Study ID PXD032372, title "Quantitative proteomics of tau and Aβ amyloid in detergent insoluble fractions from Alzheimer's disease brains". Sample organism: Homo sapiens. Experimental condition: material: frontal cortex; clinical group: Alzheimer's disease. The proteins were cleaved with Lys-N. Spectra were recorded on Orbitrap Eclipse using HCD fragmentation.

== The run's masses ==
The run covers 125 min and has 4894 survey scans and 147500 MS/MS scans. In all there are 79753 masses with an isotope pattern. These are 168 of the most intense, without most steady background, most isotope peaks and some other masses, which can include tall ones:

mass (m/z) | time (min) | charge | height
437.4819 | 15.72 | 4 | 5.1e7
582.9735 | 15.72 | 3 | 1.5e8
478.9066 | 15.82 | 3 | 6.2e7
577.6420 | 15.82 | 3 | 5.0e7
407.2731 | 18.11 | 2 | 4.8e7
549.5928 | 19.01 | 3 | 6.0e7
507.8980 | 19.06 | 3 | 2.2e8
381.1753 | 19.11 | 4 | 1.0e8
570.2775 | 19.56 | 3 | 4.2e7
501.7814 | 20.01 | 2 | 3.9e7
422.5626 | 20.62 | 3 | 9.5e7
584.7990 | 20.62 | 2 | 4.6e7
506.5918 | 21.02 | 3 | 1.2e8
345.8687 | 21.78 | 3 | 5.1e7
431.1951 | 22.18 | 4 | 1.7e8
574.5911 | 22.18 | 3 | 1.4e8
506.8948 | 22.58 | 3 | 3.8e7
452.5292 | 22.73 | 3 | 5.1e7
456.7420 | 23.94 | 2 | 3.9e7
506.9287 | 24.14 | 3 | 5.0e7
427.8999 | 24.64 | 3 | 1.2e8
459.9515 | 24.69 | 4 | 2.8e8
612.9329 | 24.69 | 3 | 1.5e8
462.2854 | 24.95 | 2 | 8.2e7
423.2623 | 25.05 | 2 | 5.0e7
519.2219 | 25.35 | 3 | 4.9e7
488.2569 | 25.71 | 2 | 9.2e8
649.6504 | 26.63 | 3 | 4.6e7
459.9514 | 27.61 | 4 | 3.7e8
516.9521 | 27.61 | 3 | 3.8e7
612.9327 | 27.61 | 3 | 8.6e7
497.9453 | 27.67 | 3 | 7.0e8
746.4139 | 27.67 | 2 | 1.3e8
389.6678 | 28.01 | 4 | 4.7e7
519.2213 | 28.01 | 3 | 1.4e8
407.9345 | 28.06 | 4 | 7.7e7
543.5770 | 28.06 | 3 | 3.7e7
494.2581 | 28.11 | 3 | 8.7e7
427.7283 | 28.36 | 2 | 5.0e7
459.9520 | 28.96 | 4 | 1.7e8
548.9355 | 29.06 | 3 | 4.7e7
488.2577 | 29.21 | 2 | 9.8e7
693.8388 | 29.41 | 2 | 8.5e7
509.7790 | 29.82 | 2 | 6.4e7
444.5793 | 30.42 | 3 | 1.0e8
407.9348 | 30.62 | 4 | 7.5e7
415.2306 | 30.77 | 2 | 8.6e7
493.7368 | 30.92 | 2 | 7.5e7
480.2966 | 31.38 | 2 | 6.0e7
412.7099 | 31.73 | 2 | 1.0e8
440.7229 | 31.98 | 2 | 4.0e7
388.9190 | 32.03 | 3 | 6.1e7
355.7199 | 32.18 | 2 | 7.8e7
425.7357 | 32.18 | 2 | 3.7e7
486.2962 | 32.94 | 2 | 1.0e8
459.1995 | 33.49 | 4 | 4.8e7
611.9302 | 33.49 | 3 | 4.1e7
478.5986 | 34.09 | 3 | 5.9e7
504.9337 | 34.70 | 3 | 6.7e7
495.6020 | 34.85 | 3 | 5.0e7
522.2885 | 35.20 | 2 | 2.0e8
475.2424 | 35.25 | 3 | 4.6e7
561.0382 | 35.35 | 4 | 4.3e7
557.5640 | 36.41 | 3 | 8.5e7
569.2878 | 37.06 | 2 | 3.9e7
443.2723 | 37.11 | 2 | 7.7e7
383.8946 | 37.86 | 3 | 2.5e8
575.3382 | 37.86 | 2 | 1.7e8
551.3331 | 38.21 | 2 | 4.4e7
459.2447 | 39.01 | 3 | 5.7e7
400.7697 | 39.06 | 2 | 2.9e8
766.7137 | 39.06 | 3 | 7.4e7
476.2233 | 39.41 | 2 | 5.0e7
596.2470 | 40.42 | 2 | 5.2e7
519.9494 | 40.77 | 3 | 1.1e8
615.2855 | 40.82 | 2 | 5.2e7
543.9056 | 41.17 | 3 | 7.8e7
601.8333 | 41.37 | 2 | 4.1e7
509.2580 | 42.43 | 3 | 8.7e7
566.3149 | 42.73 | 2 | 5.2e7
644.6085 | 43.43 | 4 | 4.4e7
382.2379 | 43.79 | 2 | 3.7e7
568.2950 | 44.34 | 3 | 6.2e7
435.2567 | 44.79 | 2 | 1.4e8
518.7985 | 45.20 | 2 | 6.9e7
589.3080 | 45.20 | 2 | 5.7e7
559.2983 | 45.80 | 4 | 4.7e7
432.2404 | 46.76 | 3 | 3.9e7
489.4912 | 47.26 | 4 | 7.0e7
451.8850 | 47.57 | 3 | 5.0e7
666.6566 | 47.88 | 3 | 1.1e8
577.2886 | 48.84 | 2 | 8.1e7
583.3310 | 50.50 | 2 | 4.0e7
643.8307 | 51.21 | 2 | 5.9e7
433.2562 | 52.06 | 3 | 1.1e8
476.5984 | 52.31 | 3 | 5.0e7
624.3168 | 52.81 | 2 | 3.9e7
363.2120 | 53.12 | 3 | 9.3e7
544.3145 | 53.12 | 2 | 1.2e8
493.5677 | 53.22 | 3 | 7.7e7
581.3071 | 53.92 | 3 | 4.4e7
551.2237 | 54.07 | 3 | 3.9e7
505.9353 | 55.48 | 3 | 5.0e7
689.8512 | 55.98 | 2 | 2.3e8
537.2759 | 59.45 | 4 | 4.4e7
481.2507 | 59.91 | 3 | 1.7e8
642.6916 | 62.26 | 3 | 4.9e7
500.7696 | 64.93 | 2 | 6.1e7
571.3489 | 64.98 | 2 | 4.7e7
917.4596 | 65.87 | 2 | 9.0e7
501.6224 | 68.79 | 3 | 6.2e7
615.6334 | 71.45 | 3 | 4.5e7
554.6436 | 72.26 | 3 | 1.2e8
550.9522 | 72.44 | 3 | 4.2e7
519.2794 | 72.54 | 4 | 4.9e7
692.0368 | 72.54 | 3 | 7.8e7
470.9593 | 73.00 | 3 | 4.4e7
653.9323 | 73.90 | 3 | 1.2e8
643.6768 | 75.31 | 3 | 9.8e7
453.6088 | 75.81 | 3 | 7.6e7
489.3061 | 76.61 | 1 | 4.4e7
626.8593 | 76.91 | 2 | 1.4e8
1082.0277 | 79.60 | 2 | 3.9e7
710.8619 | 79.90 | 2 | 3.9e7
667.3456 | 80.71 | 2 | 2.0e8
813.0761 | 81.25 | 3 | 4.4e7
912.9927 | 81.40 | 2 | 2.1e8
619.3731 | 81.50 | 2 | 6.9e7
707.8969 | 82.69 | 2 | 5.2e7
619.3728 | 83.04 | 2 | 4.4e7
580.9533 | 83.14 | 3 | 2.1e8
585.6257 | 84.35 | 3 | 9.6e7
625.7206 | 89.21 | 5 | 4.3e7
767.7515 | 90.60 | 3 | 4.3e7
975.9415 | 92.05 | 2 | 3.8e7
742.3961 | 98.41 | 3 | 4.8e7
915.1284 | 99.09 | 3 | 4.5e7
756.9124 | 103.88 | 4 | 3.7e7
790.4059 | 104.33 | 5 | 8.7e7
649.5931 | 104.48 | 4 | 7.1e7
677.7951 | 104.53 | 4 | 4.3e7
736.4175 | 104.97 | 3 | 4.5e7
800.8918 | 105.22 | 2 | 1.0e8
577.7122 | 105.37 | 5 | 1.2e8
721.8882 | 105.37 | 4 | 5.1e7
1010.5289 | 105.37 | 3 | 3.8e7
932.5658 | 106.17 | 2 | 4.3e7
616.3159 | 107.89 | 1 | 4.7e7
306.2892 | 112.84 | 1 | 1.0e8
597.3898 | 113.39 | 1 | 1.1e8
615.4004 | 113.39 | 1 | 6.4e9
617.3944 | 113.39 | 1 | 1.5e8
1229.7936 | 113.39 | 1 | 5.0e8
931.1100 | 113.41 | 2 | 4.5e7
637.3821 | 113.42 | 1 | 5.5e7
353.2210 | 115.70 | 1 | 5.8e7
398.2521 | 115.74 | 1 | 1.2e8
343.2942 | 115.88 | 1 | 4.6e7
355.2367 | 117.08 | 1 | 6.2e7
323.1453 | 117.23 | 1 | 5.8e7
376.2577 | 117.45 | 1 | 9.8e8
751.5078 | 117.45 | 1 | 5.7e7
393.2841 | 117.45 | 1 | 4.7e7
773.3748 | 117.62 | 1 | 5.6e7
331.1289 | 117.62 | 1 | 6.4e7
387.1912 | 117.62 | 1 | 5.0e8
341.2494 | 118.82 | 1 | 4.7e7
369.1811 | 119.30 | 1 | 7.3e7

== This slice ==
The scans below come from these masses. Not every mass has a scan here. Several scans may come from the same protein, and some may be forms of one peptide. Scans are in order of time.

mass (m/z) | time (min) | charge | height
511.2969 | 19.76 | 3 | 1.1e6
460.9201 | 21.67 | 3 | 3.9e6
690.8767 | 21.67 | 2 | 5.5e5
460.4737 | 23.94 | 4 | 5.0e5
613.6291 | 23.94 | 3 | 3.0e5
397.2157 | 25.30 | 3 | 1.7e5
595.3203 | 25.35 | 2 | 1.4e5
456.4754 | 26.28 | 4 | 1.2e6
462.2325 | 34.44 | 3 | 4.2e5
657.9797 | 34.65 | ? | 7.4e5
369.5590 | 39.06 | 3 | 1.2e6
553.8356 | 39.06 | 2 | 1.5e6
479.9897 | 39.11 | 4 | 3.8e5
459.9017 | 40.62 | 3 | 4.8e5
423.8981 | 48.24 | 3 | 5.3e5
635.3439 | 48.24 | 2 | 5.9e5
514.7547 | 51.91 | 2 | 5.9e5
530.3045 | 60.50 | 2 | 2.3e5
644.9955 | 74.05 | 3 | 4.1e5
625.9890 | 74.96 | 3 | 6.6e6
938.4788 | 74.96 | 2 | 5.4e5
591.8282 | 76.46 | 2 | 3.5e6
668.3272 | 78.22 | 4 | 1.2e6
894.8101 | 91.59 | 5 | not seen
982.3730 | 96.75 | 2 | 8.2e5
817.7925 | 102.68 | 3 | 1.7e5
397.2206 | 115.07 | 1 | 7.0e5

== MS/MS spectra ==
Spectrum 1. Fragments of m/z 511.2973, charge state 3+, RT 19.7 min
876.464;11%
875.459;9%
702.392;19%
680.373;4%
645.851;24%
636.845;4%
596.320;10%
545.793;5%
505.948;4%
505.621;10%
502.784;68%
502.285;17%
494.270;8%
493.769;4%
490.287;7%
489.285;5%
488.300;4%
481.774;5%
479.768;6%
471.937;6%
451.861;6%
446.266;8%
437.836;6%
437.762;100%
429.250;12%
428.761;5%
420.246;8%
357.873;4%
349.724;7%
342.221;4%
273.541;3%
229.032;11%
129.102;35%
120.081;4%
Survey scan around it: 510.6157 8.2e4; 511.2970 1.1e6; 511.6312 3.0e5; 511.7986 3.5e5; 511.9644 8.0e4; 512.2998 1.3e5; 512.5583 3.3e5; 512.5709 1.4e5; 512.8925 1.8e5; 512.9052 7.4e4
Matched peaks:
m/z 429.250: y_4-NH3
m/z 446.266: y_4
m/z 493.769: y_9-NH3(2+)
m/z 502.285: y_9(2+)
m/z 505.621: p-NH3(3+)
m/z 545.793: y_10(2+)
m/z 596.320: y_11(2+)
m/z 636.845: y_12-H2O(2+)
m/z 645.851: y_12(2+)
m/z 702.392: y_13(2+)
m/z 875.459: y_8
Assignment: KLVTSKGDKELRTG [very strong]
Source protein: Fibrinogen alpha chain (FGA, P02671)

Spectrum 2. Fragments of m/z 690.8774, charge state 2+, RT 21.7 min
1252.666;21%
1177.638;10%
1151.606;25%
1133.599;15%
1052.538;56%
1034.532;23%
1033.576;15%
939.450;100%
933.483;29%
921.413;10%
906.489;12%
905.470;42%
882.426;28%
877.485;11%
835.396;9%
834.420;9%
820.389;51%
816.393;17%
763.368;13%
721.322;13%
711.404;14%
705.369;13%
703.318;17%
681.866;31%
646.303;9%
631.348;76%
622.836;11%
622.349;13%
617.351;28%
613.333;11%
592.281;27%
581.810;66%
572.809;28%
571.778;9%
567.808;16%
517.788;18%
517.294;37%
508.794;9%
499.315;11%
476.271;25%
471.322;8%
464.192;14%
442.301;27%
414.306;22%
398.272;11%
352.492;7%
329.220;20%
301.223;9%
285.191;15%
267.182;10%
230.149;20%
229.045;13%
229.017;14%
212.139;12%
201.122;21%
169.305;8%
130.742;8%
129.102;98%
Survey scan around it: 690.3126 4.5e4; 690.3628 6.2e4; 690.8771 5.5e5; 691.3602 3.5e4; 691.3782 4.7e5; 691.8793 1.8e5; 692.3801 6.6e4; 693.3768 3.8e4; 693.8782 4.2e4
Matched peaks:
m/z 201.122: y_2-H2O
m/z 212.139: b_2-H2O
m/z 230.149: b_2
m/z 301.223: a_3
m/z 329.220: b_3
m/z 414.306: a_4
m/z 442.301: b_4
m/z 476.271: y_4
m/z 499.315: b_5
m/z 517.294: b_10(2+)
m/z 572.809: b_11-H2O(2+)
m/z 581.810: b_11(2+)
m/z 613.333: y_5
m/z 622.349: b_12-H2O(2+)
m/z 622.836: b_12-NH3(2+)
m/z 631.348: b_12(2+)
m/z 681.866: p-H2O(2+)
m/z 711.404: b_7
m/z 877.485: a_9
m/z 882.426: y_8
m/z 905.470: b_9
m/z 939.450: y_9
m/z 1033.576: b_10
m/z 1034.532: y_10-H2O
m/z 1052.538: y_10
m/z 1133.599: y_11-H2O
m/z 1151.606: y_11
m/z 1252.666: y_12
Assignment: KTVIGPDGHKEVT [very strong]
Source protein: Fibrinogen alpha chain (FGA, P02671)

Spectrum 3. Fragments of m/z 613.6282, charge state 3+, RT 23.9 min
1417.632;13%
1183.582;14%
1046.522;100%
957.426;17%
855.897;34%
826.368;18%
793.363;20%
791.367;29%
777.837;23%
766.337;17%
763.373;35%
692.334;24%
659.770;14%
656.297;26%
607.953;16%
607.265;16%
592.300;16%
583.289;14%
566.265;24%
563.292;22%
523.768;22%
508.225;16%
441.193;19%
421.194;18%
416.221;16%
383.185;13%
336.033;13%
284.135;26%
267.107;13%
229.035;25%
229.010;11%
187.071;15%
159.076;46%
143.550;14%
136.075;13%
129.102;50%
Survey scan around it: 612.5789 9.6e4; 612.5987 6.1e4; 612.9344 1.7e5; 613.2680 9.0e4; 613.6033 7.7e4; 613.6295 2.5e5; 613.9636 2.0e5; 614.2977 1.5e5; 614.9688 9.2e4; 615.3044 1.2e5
Matched peaks:
m/z 416.221: y_4
m/z 523.768: y_10(2+)
m/z 563.292: y_5
m/z 583.289: y_11-H2O(2+)
m/z 592.300: y_11(2+)
m/z 607.953: p-NH3(3+)
m/z 656.297: b_6
m/z 692.334: y_6
m/z 763.373: y_7
m/z 791.367: y_15(2+)
m/z 793.363: b_7
m/z 855.897: y_16(2+)
m/z 1046.522: y_10
m/z 1183.582: y_11
Assignment: KESSSHHP(ox)GIAEFPSRG [moderate]
Source protein: Fibrinogen alpha chain (FGA, P02671), if the peptide is right

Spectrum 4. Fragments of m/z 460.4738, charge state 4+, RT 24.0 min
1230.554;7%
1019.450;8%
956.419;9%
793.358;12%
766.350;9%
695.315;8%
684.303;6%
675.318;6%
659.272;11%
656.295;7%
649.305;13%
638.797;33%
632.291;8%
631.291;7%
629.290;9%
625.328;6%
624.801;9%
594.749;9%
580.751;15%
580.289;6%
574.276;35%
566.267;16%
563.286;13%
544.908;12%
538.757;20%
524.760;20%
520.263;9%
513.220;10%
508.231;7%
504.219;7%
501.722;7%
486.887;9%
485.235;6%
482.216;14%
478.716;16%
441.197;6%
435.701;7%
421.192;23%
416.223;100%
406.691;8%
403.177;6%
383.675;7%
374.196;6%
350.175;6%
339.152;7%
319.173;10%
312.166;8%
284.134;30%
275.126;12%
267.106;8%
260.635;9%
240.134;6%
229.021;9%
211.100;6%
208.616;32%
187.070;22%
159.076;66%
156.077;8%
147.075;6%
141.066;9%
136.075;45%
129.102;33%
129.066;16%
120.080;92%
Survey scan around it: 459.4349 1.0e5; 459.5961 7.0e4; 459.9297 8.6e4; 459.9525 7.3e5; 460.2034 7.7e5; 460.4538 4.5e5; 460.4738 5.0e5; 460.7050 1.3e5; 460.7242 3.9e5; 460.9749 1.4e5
Matched peaks:
m/z 120.080: imm F
m/z 208.616: y_4(2+)
m/z 240.134: b_2-H2O
m/z 319.173: y_3
m/z 416.223: y_4
m/z 482.216: b_9(2+)
m/z 538.757: b_10(2+)
m/z 563.286: y_5
m/z 574.276: b_11(2+)
m/z 638.797: b_12(2+)
m/z 656.295: b_6
m/z 793.358: b_7
Assignment: KESSSHHP(ox)GIAEFPSRG [moderate]
Source protein: Fibrinogen alpha chain (FGA, P02671), if the peptide is right

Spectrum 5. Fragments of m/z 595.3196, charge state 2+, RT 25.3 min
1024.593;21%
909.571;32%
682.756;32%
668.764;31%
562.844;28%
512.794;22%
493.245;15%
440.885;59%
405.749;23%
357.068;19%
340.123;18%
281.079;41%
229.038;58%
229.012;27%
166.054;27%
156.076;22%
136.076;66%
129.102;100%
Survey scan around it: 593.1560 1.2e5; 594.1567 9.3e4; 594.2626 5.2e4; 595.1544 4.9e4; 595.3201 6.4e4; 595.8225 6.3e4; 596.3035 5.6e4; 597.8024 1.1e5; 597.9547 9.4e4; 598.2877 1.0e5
Matched peaks:
m/z 166.054: y_1
m/z 281.079: y_2
m/z 405.749: b_7(2+)
m/z 512.794: b_9(2+)
m/z 909.571: b_8
m/z 1024.593: b_9
Assignment: KNVRAQLVDM(ox) [strong]
Source protein: Fibrinogen alpha chain (FGA, P02671)

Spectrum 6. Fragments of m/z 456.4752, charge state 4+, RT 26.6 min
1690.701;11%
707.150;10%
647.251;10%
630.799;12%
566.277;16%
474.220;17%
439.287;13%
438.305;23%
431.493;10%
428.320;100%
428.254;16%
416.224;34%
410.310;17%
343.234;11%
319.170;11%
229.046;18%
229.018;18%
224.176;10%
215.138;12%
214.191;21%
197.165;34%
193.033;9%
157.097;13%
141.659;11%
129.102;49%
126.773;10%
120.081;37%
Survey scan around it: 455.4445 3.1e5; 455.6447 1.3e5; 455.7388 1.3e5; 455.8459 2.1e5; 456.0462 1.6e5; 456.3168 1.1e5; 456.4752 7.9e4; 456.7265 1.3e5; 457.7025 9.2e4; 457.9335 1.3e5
Matched peaks:
m/z 120.081: imm F
m/z 319.170: y_3
m/z 416.224: y_4
m/z 474.220: b_9(2+)
m/z 566.277: b_11(2+)
m/z 630.799: b_12(2+)
Assignment: KESSSHHPGIAEFPSRG [strong]
Source protein: Fibrinogen alpha chain (FGA, P02671)

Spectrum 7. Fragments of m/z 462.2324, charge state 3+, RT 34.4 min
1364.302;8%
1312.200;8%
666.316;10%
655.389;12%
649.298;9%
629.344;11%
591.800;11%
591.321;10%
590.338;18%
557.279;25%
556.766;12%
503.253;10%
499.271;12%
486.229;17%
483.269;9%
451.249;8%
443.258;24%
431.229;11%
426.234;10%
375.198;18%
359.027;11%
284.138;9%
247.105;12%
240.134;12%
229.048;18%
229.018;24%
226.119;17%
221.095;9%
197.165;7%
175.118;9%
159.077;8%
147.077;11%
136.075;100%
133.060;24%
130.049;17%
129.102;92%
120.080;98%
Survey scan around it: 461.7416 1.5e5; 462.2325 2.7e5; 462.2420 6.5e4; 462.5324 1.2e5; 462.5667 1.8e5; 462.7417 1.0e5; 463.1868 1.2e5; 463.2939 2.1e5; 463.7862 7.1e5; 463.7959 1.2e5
Matched peaks:
m/z 120.080: imm F
m/z 133.060: y_1
m/z 136.075: imm Y
m/z 226.119: b_2-NH3
m/z 247.105: y_2
m/z 375.198: y_3
m/z 426.234: b_4-NH3
m/z 443.258: b_4
m/z 486.229: y_4-NH3
m/z 503.253: y_4
m/z 590.338: b_5
m/z 649.298: y_5-NH3
m/z 666.316: y_5
Assignment: KNSLFEYQKNN [very strong]
Source protein: Fibrinogen alpha chain (FGA, P02671)

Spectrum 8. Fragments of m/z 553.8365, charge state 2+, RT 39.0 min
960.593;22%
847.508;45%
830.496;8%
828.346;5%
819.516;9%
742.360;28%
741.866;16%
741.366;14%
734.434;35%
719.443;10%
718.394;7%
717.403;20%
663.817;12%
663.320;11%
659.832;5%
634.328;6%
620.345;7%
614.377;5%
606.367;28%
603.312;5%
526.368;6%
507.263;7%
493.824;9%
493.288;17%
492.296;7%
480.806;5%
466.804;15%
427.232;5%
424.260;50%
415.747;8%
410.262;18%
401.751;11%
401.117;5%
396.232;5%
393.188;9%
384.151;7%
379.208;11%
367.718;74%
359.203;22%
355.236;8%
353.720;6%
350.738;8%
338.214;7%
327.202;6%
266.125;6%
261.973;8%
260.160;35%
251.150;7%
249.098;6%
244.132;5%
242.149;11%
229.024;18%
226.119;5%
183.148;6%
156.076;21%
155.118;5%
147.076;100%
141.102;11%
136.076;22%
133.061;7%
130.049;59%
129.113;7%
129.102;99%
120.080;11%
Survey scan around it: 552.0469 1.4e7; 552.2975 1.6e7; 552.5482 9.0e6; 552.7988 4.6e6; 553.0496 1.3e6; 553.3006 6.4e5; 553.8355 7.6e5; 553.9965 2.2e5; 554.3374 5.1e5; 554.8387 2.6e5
Matched peaks:
m/z 130.049: y_1-NH3
m/z 147.076: y_1
m/z 242.149: y_2-H2O
m/z 251.150: internal HI
m/z 260.160: y_2
m/z 266.125: internal QH
m/z 338.214: b_3-H2O
m/z 355.236: y_3-H2O
m/z 359.203: b_6-NH3(2+)
m/z 367.718: b_6(2+)
m/z 379.208: internal QHI
m/z 415.747: b_7-NH3(2+)
m/z 424.260: b_7(2+)
m/z 480.806: b_8(2+)
m/z 493.288: b_4
m/z 507.263: internal QHIQ
m/z 606.367: b_5
m/z 614.377: y_5
m/z 717.403: b_6-NH3
m/z 734.434: b_6
m/z 819.516: a_7
m/z 830.496: b_7-NH3
m/z 847.508: b_7
m/z 960.593: b_8
Assignment: KVQHIQLLQ [very strong]
Source protein: Fibrinogen alpha chain (FGA, P02671)

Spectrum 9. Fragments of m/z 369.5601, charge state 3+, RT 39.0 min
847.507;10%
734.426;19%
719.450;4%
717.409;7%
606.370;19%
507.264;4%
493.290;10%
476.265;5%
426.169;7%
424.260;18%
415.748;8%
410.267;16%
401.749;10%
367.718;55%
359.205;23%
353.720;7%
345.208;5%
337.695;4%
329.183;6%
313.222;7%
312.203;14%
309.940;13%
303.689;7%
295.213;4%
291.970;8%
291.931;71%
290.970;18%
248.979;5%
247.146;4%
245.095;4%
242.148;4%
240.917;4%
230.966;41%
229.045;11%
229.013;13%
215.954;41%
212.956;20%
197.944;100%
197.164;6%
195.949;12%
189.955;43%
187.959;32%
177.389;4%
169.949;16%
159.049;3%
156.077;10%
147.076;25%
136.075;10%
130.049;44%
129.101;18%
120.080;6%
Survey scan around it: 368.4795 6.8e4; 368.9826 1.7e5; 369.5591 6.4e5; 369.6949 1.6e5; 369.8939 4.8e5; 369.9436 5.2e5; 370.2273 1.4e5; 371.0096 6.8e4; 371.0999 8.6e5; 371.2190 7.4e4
The same neutral mass as scan 8, at another charge and at about the same time. Recurring here: that scan's b_4, b_5, b_6, b_6(2+), b_7, b_7(2+) and y_1.
Matched peaks:
m/z 130.049: y_1-NH3
m/z 147.076: y_1
m/z 242.148: y_2-H2O
m/z 247.146: b_4(2+)
m/z 303.689: b_5(2+)
m/z 359.205: b_6-NH3(2+)
m/z 367.718: b_6(2+)
m/z 415.748: b_7-NH3(2+)
m/z 424.260: b_7(2+)
m/z 476.265: b_4-NH3
m/z 493.290: b_4
m/z 507.264: internal QHIQ
m/z 606.370: b_5
m/z 717.409: b_6-NH3
m/z 734.426: b_6
m/z 847.507: b_7
Assignment: KVQHIQLLQ [very strong]
Source protein: Fibrinogen alpha chain (FGA, P02671)

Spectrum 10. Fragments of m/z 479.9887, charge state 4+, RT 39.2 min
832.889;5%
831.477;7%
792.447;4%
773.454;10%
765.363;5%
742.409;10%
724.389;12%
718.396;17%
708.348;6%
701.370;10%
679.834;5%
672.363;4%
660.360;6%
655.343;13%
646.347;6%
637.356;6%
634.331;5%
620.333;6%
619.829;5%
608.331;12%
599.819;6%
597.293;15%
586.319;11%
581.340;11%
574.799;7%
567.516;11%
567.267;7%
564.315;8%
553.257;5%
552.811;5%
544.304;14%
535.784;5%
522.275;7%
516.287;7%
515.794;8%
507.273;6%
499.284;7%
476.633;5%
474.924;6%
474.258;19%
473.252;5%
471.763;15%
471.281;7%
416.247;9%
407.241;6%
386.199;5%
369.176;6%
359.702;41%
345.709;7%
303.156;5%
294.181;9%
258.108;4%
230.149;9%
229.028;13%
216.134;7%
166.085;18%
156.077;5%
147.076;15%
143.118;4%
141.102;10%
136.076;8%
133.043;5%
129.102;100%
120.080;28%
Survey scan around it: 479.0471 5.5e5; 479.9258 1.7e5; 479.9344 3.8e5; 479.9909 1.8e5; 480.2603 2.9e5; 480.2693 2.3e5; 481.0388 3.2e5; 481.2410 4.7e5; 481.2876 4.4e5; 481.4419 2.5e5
Matched peaks: none made
Assignment: not identified

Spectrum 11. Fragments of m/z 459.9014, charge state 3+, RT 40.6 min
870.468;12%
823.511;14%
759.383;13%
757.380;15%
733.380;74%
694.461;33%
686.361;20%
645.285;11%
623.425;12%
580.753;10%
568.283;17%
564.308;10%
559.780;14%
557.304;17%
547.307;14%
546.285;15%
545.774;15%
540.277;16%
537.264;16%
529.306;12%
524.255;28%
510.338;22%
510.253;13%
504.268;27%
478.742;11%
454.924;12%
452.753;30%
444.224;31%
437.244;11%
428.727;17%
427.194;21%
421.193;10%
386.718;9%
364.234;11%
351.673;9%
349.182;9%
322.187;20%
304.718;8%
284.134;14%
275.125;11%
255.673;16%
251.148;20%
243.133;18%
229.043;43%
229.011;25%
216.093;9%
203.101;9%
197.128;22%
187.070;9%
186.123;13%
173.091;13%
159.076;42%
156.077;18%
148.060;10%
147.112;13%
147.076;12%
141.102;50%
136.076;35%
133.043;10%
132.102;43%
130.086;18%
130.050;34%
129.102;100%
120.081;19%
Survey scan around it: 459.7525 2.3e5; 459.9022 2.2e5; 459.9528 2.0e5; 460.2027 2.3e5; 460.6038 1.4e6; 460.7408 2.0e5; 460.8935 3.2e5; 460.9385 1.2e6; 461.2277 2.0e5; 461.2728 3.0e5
Matched peaks: none made
Assignment: not identified
Seems to contain ions of: KGSGNLEAIHIIK (3+), giving y_1 147.112, b_2 186.123, y_4 510.338, b_6 557.304, y_5 623.425, y_6 694.461, b_8 757.380, b_9 870.468

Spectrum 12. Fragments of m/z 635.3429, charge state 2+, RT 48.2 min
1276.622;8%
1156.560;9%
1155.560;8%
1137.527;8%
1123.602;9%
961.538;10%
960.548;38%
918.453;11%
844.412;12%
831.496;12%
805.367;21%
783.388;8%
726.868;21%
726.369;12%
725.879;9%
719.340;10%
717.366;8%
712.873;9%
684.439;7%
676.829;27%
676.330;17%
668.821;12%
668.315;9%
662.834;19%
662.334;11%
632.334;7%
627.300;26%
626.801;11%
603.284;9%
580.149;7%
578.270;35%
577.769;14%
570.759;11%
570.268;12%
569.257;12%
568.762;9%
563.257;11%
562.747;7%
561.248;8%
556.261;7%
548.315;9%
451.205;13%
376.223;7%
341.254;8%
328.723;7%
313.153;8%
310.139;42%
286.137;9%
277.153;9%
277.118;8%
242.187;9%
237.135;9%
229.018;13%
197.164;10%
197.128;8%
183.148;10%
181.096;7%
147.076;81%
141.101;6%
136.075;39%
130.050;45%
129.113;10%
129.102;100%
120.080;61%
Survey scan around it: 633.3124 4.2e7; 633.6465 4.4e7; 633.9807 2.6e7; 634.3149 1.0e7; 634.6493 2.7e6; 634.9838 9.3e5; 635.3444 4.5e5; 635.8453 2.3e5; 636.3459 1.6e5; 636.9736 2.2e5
Matched peaks:
m/z 120.080: imm F
m/z 130.050: y_1-NH3
m/z 136.075: imm Y
m/z 147.076: y_1
m/z 242.187: b_2
m/z 310.139: y_2
m/z 684.439: b_6
m/z 960.548: b_8
m/z 1123.602: b_9
Assignment: KLKNSLFEYQ [strong]
Source protein: Fibrinogen alpha chain (FGA, P02671)

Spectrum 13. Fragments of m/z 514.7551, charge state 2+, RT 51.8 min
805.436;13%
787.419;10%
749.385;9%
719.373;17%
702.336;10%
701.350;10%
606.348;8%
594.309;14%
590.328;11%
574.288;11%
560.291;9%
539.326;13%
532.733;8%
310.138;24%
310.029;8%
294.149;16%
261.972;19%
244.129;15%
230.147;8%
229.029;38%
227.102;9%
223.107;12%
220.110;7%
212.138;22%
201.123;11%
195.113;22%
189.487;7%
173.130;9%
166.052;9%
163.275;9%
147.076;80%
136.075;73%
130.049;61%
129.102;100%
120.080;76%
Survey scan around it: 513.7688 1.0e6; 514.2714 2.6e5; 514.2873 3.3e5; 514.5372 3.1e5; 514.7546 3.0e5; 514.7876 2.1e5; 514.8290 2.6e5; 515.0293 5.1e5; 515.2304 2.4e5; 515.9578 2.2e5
Matched peaks:
m/z 120.080: imm F
m/z 130.049: y_1-NH3
m/z 136.075: imm Y
m/z 147.076: y_1
m/z 173.130: internal SL-CO
m/z 201.123: internal SL
m/z 310.138: y_2
m/z 590.328: b_5
m/z 701.350: b_6-H2O
m/z 702.336: b_6-NH3
m/z 719.373: b_6
Assignment: KNSLFEYQ [weak]; else KSAVGFEYQ [very weak]
The evidence is split between these peptides.
Source protein: Fibrinogen alpha chain (FGA, P02671), if the peptide is right

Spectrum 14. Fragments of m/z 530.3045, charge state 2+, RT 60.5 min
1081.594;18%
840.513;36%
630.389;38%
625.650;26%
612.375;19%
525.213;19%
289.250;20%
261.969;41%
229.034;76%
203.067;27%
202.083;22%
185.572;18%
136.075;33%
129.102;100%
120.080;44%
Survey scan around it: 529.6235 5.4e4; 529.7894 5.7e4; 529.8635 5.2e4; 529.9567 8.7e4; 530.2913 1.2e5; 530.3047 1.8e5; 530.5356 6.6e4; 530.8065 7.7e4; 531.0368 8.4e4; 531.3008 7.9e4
Matched peaks:
m/z 202.083: y_2-H2O
m/z 203.067: y_2-NH3
m/z 612.375: b_6-H2O
m/z 630.389: b_6
m/z 840.513: b_8
Assignment: KLSLTSPLNS [weak]
Source protein: Ras-specific guanine nucleotide-releasing factor 2 (RASGRF2, O14827), if the peptide is right

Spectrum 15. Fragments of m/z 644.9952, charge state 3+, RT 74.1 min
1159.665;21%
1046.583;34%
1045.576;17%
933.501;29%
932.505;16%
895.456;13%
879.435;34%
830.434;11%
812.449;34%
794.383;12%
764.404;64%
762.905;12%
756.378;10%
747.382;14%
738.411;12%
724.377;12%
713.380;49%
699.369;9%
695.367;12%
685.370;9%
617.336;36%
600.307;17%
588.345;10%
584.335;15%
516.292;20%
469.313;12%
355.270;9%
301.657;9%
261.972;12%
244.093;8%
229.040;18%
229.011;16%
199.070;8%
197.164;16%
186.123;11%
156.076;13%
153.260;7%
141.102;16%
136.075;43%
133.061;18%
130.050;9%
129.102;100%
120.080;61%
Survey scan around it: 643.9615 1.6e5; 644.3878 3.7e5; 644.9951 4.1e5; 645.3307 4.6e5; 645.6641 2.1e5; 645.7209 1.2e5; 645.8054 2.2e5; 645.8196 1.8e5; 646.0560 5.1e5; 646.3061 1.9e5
Matched peaks:
m/z 120.080: imm F
m/z 133.061: y_1
m/z 186.123: b_1
m/z 244.093: internal QD
m/z 469.313: b_4
m/z 516.292: y_4
m/z 584.335: b_5
m/z 600.307: y_5-NH3
m/z 617.336: y_5
m/z 695.367: b_6-H2O
m/z 713.380: b_6
m/z 747.382: y_6-NH3
m/z 764.404: y_6
m/z 812.449: b_7
m/z 879.435: y_7
Assignment: (cam)-KGLIDEVNQDFTNRIN [weak]; else K(cam)GLIDEVNQDFTNRIN [very weak]; else KGLID(cam)EVNQDFTNRIN [very weak]
The doubt is over which residue is modified.
Source protein: Fibrinogen alpha chain (FGA, P02671), if the peptide is right

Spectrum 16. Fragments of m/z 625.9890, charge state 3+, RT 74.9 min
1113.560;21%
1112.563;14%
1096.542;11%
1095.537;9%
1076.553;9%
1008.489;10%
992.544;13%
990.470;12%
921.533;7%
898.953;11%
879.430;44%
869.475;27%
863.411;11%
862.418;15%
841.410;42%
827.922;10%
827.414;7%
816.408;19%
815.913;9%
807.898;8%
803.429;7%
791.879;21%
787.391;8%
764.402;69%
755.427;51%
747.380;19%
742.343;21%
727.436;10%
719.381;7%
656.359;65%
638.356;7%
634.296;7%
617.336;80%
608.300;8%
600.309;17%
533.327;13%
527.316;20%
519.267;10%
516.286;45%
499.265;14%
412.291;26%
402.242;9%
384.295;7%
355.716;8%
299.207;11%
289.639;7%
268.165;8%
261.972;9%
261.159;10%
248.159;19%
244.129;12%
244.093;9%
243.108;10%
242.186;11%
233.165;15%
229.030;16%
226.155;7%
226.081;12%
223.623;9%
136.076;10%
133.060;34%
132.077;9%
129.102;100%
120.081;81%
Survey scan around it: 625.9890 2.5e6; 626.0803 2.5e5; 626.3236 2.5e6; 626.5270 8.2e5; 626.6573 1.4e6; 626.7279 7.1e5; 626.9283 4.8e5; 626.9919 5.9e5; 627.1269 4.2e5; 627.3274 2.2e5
Matched peaks:
m/z 120.081: imm F
m/z 133.060: y_1
m/z 243.108: internal NQ
m/z 244.093: internal QD
m/z 299.207: b_3
m/z 384.295: a_4
m/z 402.242: y_3
m/z 412.291: b_4
m/z 499.265: b_9(2+)
m/z 516.286: y_4
m/z 519.267: internal FTNR
m/z 527.316: b_5
m/z 600.309: y_5-NH3
m/z 617.336: y_5
m/z 638.356: b_6-H2O
m/z 656.359: b_6
m/z 727.436: a_7
m/z 747.380: y_6-NH3
m/z 755.427: b_7
m/z 764.402: y_6
m/z 815.913: b_14(2+)
m/z 869.475: b_8
m/z 879.430: y_7
m/z 990.470: y_8-NH3
m/z 1095.537: b_10-NH3
m/z 1096.542: b_10-NH3 M+1
m/z 1112.563: b_10
Assignment: KGLIDEVNQDFTNRIN [very strong]
Source protein: Fibrinogen alpha chain (FGA, P02671)

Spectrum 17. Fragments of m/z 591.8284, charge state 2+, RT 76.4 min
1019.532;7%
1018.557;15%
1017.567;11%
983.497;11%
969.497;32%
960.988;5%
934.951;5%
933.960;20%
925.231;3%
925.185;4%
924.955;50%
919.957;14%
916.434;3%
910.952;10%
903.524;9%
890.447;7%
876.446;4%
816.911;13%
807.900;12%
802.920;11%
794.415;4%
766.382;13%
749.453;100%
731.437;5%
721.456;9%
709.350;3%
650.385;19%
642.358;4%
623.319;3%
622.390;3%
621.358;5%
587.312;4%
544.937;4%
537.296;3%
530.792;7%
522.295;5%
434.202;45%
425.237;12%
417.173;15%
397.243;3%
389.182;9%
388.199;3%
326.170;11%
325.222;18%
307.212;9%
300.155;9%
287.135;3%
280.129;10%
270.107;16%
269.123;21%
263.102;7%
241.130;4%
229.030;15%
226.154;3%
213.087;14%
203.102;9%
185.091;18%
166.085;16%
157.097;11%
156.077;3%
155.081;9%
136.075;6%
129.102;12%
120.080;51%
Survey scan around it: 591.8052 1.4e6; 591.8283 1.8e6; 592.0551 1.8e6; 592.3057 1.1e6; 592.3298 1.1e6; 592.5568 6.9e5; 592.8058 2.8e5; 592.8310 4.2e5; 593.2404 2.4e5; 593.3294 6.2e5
Matched peaks:
m/z 120.080: imm F
m/z 155.081: internal PG
m/z 166.085: y_1
m/z 185.091: internal PD-CO
m/z 213.087: internal PD
m/z 226.154: b_2
m/z 263.102: y_2-NH3
m/z 269.123: internal PGN
m/z 280.129: y_2
m/z 307.212: b_3-H2O
m/z 325.222: b_3
m/z 326.170: internal PDL
m/z 417.173: y_4-NH3
m/z 425.237: internal VPDL
m/z 434.202: y_4
m/z 537.296: b_5
m/z 621.358: internal PVPDLV
m/z 622.390: a_6
m/z 650.385: b_6
m/z 721.456: a_7
m/z 731.437: b_7-H2O
m/z 749.453: b_7
m/z 903.524: b_9
m/z 1017.567: b_10
Assignment: KPVPDLVPGNF [very strong]
Source protein: Fibrinogen alpha chain (FGA, P02671)

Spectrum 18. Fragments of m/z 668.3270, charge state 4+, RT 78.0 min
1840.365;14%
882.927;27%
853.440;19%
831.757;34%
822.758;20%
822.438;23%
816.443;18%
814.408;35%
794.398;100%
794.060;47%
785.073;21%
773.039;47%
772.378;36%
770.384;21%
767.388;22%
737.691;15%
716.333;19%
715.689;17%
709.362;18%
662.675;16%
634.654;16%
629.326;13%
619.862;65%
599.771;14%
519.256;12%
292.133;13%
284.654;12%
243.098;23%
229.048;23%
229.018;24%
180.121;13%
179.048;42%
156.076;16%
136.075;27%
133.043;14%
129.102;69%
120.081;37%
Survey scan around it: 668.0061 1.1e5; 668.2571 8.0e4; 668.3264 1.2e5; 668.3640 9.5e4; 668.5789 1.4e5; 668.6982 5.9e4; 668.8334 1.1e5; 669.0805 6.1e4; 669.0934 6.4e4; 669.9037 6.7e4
Matched peaks: none made
Assignment: none found

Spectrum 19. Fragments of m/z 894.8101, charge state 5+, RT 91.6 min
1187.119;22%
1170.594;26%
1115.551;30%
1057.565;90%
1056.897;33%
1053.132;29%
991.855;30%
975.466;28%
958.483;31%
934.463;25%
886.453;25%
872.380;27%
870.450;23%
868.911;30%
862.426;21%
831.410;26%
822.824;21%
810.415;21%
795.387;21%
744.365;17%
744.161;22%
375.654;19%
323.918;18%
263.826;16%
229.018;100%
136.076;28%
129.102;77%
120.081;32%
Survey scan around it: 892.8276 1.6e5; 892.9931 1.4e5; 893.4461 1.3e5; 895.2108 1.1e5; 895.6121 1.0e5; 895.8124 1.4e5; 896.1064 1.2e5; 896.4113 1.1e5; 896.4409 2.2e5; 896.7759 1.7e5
Matched peaks: none made
Assignment: unassigned

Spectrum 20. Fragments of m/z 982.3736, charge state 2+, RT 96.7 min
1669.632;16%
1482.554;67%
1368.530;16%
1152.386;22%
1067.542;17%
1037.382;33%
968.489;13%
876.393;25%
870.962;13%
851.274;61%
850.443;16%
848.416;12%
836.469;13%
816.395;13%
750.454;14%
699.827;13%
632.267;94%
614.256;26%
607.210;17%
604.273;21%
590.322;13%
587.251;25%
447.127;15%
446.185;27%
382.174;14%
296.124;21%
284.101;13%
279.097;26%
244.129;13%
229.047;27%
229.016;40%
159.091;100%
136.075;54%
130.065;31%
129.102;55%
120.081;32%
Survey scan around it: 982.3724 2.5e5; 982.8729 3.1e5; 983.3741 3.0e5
Matched peaks:
m/z 120.081: imm F
m/z 136.075: imm Y
m/z 159.091: imm W
m/z 244.129: b_2
m/z 279.097: y_2-NH3
m/z 296.124: y_2
m/z 446.185: b_4
m/z 604.273: a_5
m/z 614.256: b_5-H2O
m/z 632.267: b_5
m/z 876.393: b_7
m/z 1482.554: b_12
Assignment: KDSDWPFC(cam)SDEDWNY [strong]
Source protein: Fibrinogen alpha chain (FGA, P02671)

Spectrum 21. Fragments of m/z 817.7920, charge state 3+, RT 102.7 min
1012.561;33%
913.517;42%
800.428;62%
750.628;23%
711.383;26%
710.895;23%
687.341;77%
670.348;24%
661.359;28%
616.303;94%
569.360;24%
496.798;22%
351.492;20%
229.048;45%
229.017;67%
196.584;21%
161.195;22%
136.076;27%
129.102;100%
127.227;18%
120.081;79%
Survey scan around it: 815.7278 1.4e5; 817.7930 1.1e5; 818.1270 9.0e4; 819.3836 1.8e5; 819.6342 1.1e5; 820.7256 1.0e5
Matched peaks:
m/z 120.081: imm F
m/z 569.360: b_5
m/z 616.303: y_5
m/z 661.359: b_13-H2O(2+)
m/z 687.341: y_6
m/z 710.895: b_14-H2O(2+)
m/z 711.383: b_14-NH3(2+)
m/z 800.428: y_7
m/z 913.517: y_8
m/z 1012.561: y_9
Assignment: KIVVEPPDAAAFTVVLLAPSRQE as its M+1 isotope [strong]
Source protein: Ras-specific guanine nucleotide-releasing factor 2 (RASGRF2, O14827)

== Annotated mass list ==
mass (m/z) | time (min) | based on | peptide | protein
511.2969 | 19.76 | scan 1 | KLVTSKGDKELRTG | FGA
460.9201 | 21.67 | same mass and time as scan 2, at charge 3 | KTVIGPDGHKEVT | FGA
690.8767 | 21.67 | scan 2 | KTVIGPDGHKEVT | FGA
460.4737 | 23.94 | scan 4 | KESSSHHP(ox)GIAEFPSRG (uncertain) | FGA, if the peptide is right
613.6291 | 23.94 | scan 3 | KESSSHHP(ox)GIAEFPSRG (uncertain) | FGA, if the peptide is right
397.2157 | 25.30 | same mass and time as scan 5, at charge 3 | KNVRAQLVDM(ox) | FGA
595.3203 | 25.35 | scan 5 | KNVRAQLVDM(ox) | FGA
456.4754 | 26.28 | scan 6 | KESSSHHPGIAEFPSRG | FGA
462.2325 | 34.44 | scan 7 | KNSLFEYQKNN | FGA
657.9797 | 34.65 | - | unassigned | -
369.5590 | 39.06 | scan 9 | KVQHIQLLQ | FGA
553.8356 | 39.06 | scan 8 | KVQHIQLLQ | FGA
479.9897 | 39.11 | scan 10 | unassigned | -
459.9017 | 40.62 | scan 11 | unassigned | -
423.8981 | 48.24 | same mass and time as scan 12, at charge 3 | KLKNSLFEYQ | FGA
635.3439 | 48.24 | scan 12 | KLKNSLFEYQ | FGA
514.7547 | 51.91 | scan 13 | KNSLFEYQ (only a guess) | FGA, if the peptide is right
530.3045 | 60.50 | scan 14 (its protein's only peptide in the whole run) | KLSLTSPLNS (uncertain) | RASGRF2, if the peptide is right (rests on one peptide)
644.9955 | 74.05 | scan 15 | (cam)-KGLIDEVNQDFTNRIN (uncertain) | FGA, if the peptide is right
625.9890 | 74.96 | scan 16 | KGLIDEVNQDFTNRIN | FGA
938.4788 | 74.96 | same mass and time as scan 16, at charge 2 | KGLIDEVNQDFTNRIN | FGA
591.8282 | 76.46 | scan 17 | KPVPDLVPGNF | FGA
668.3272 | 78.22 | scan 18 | unassigned | -
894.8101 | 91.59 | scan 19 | unassigned | -
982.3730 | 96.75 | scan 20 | KDSDWPFC(cam)SDEDWNY | FGA
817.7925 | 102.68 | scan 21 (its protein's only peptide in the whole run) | KIVVEPPDAAAFTVVLLAPSRQE as its M+1 isotope | RASGRF2 (rests on one peptide)
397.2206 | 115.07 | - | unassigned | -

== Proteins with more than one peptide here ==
- Scans 1, 2, 5, 6, 7, 8, 9, 12, 16, 17 and 20: 10 peptides of Fibrinogen alpha chain (FGA, P02671). These scans cover residues 48-62, 71-99, 148-166, 227-237, 432-445, 467-479 and 558-574 of its 866 residues. Scans 3, 4, 13 and 15 may belong here too.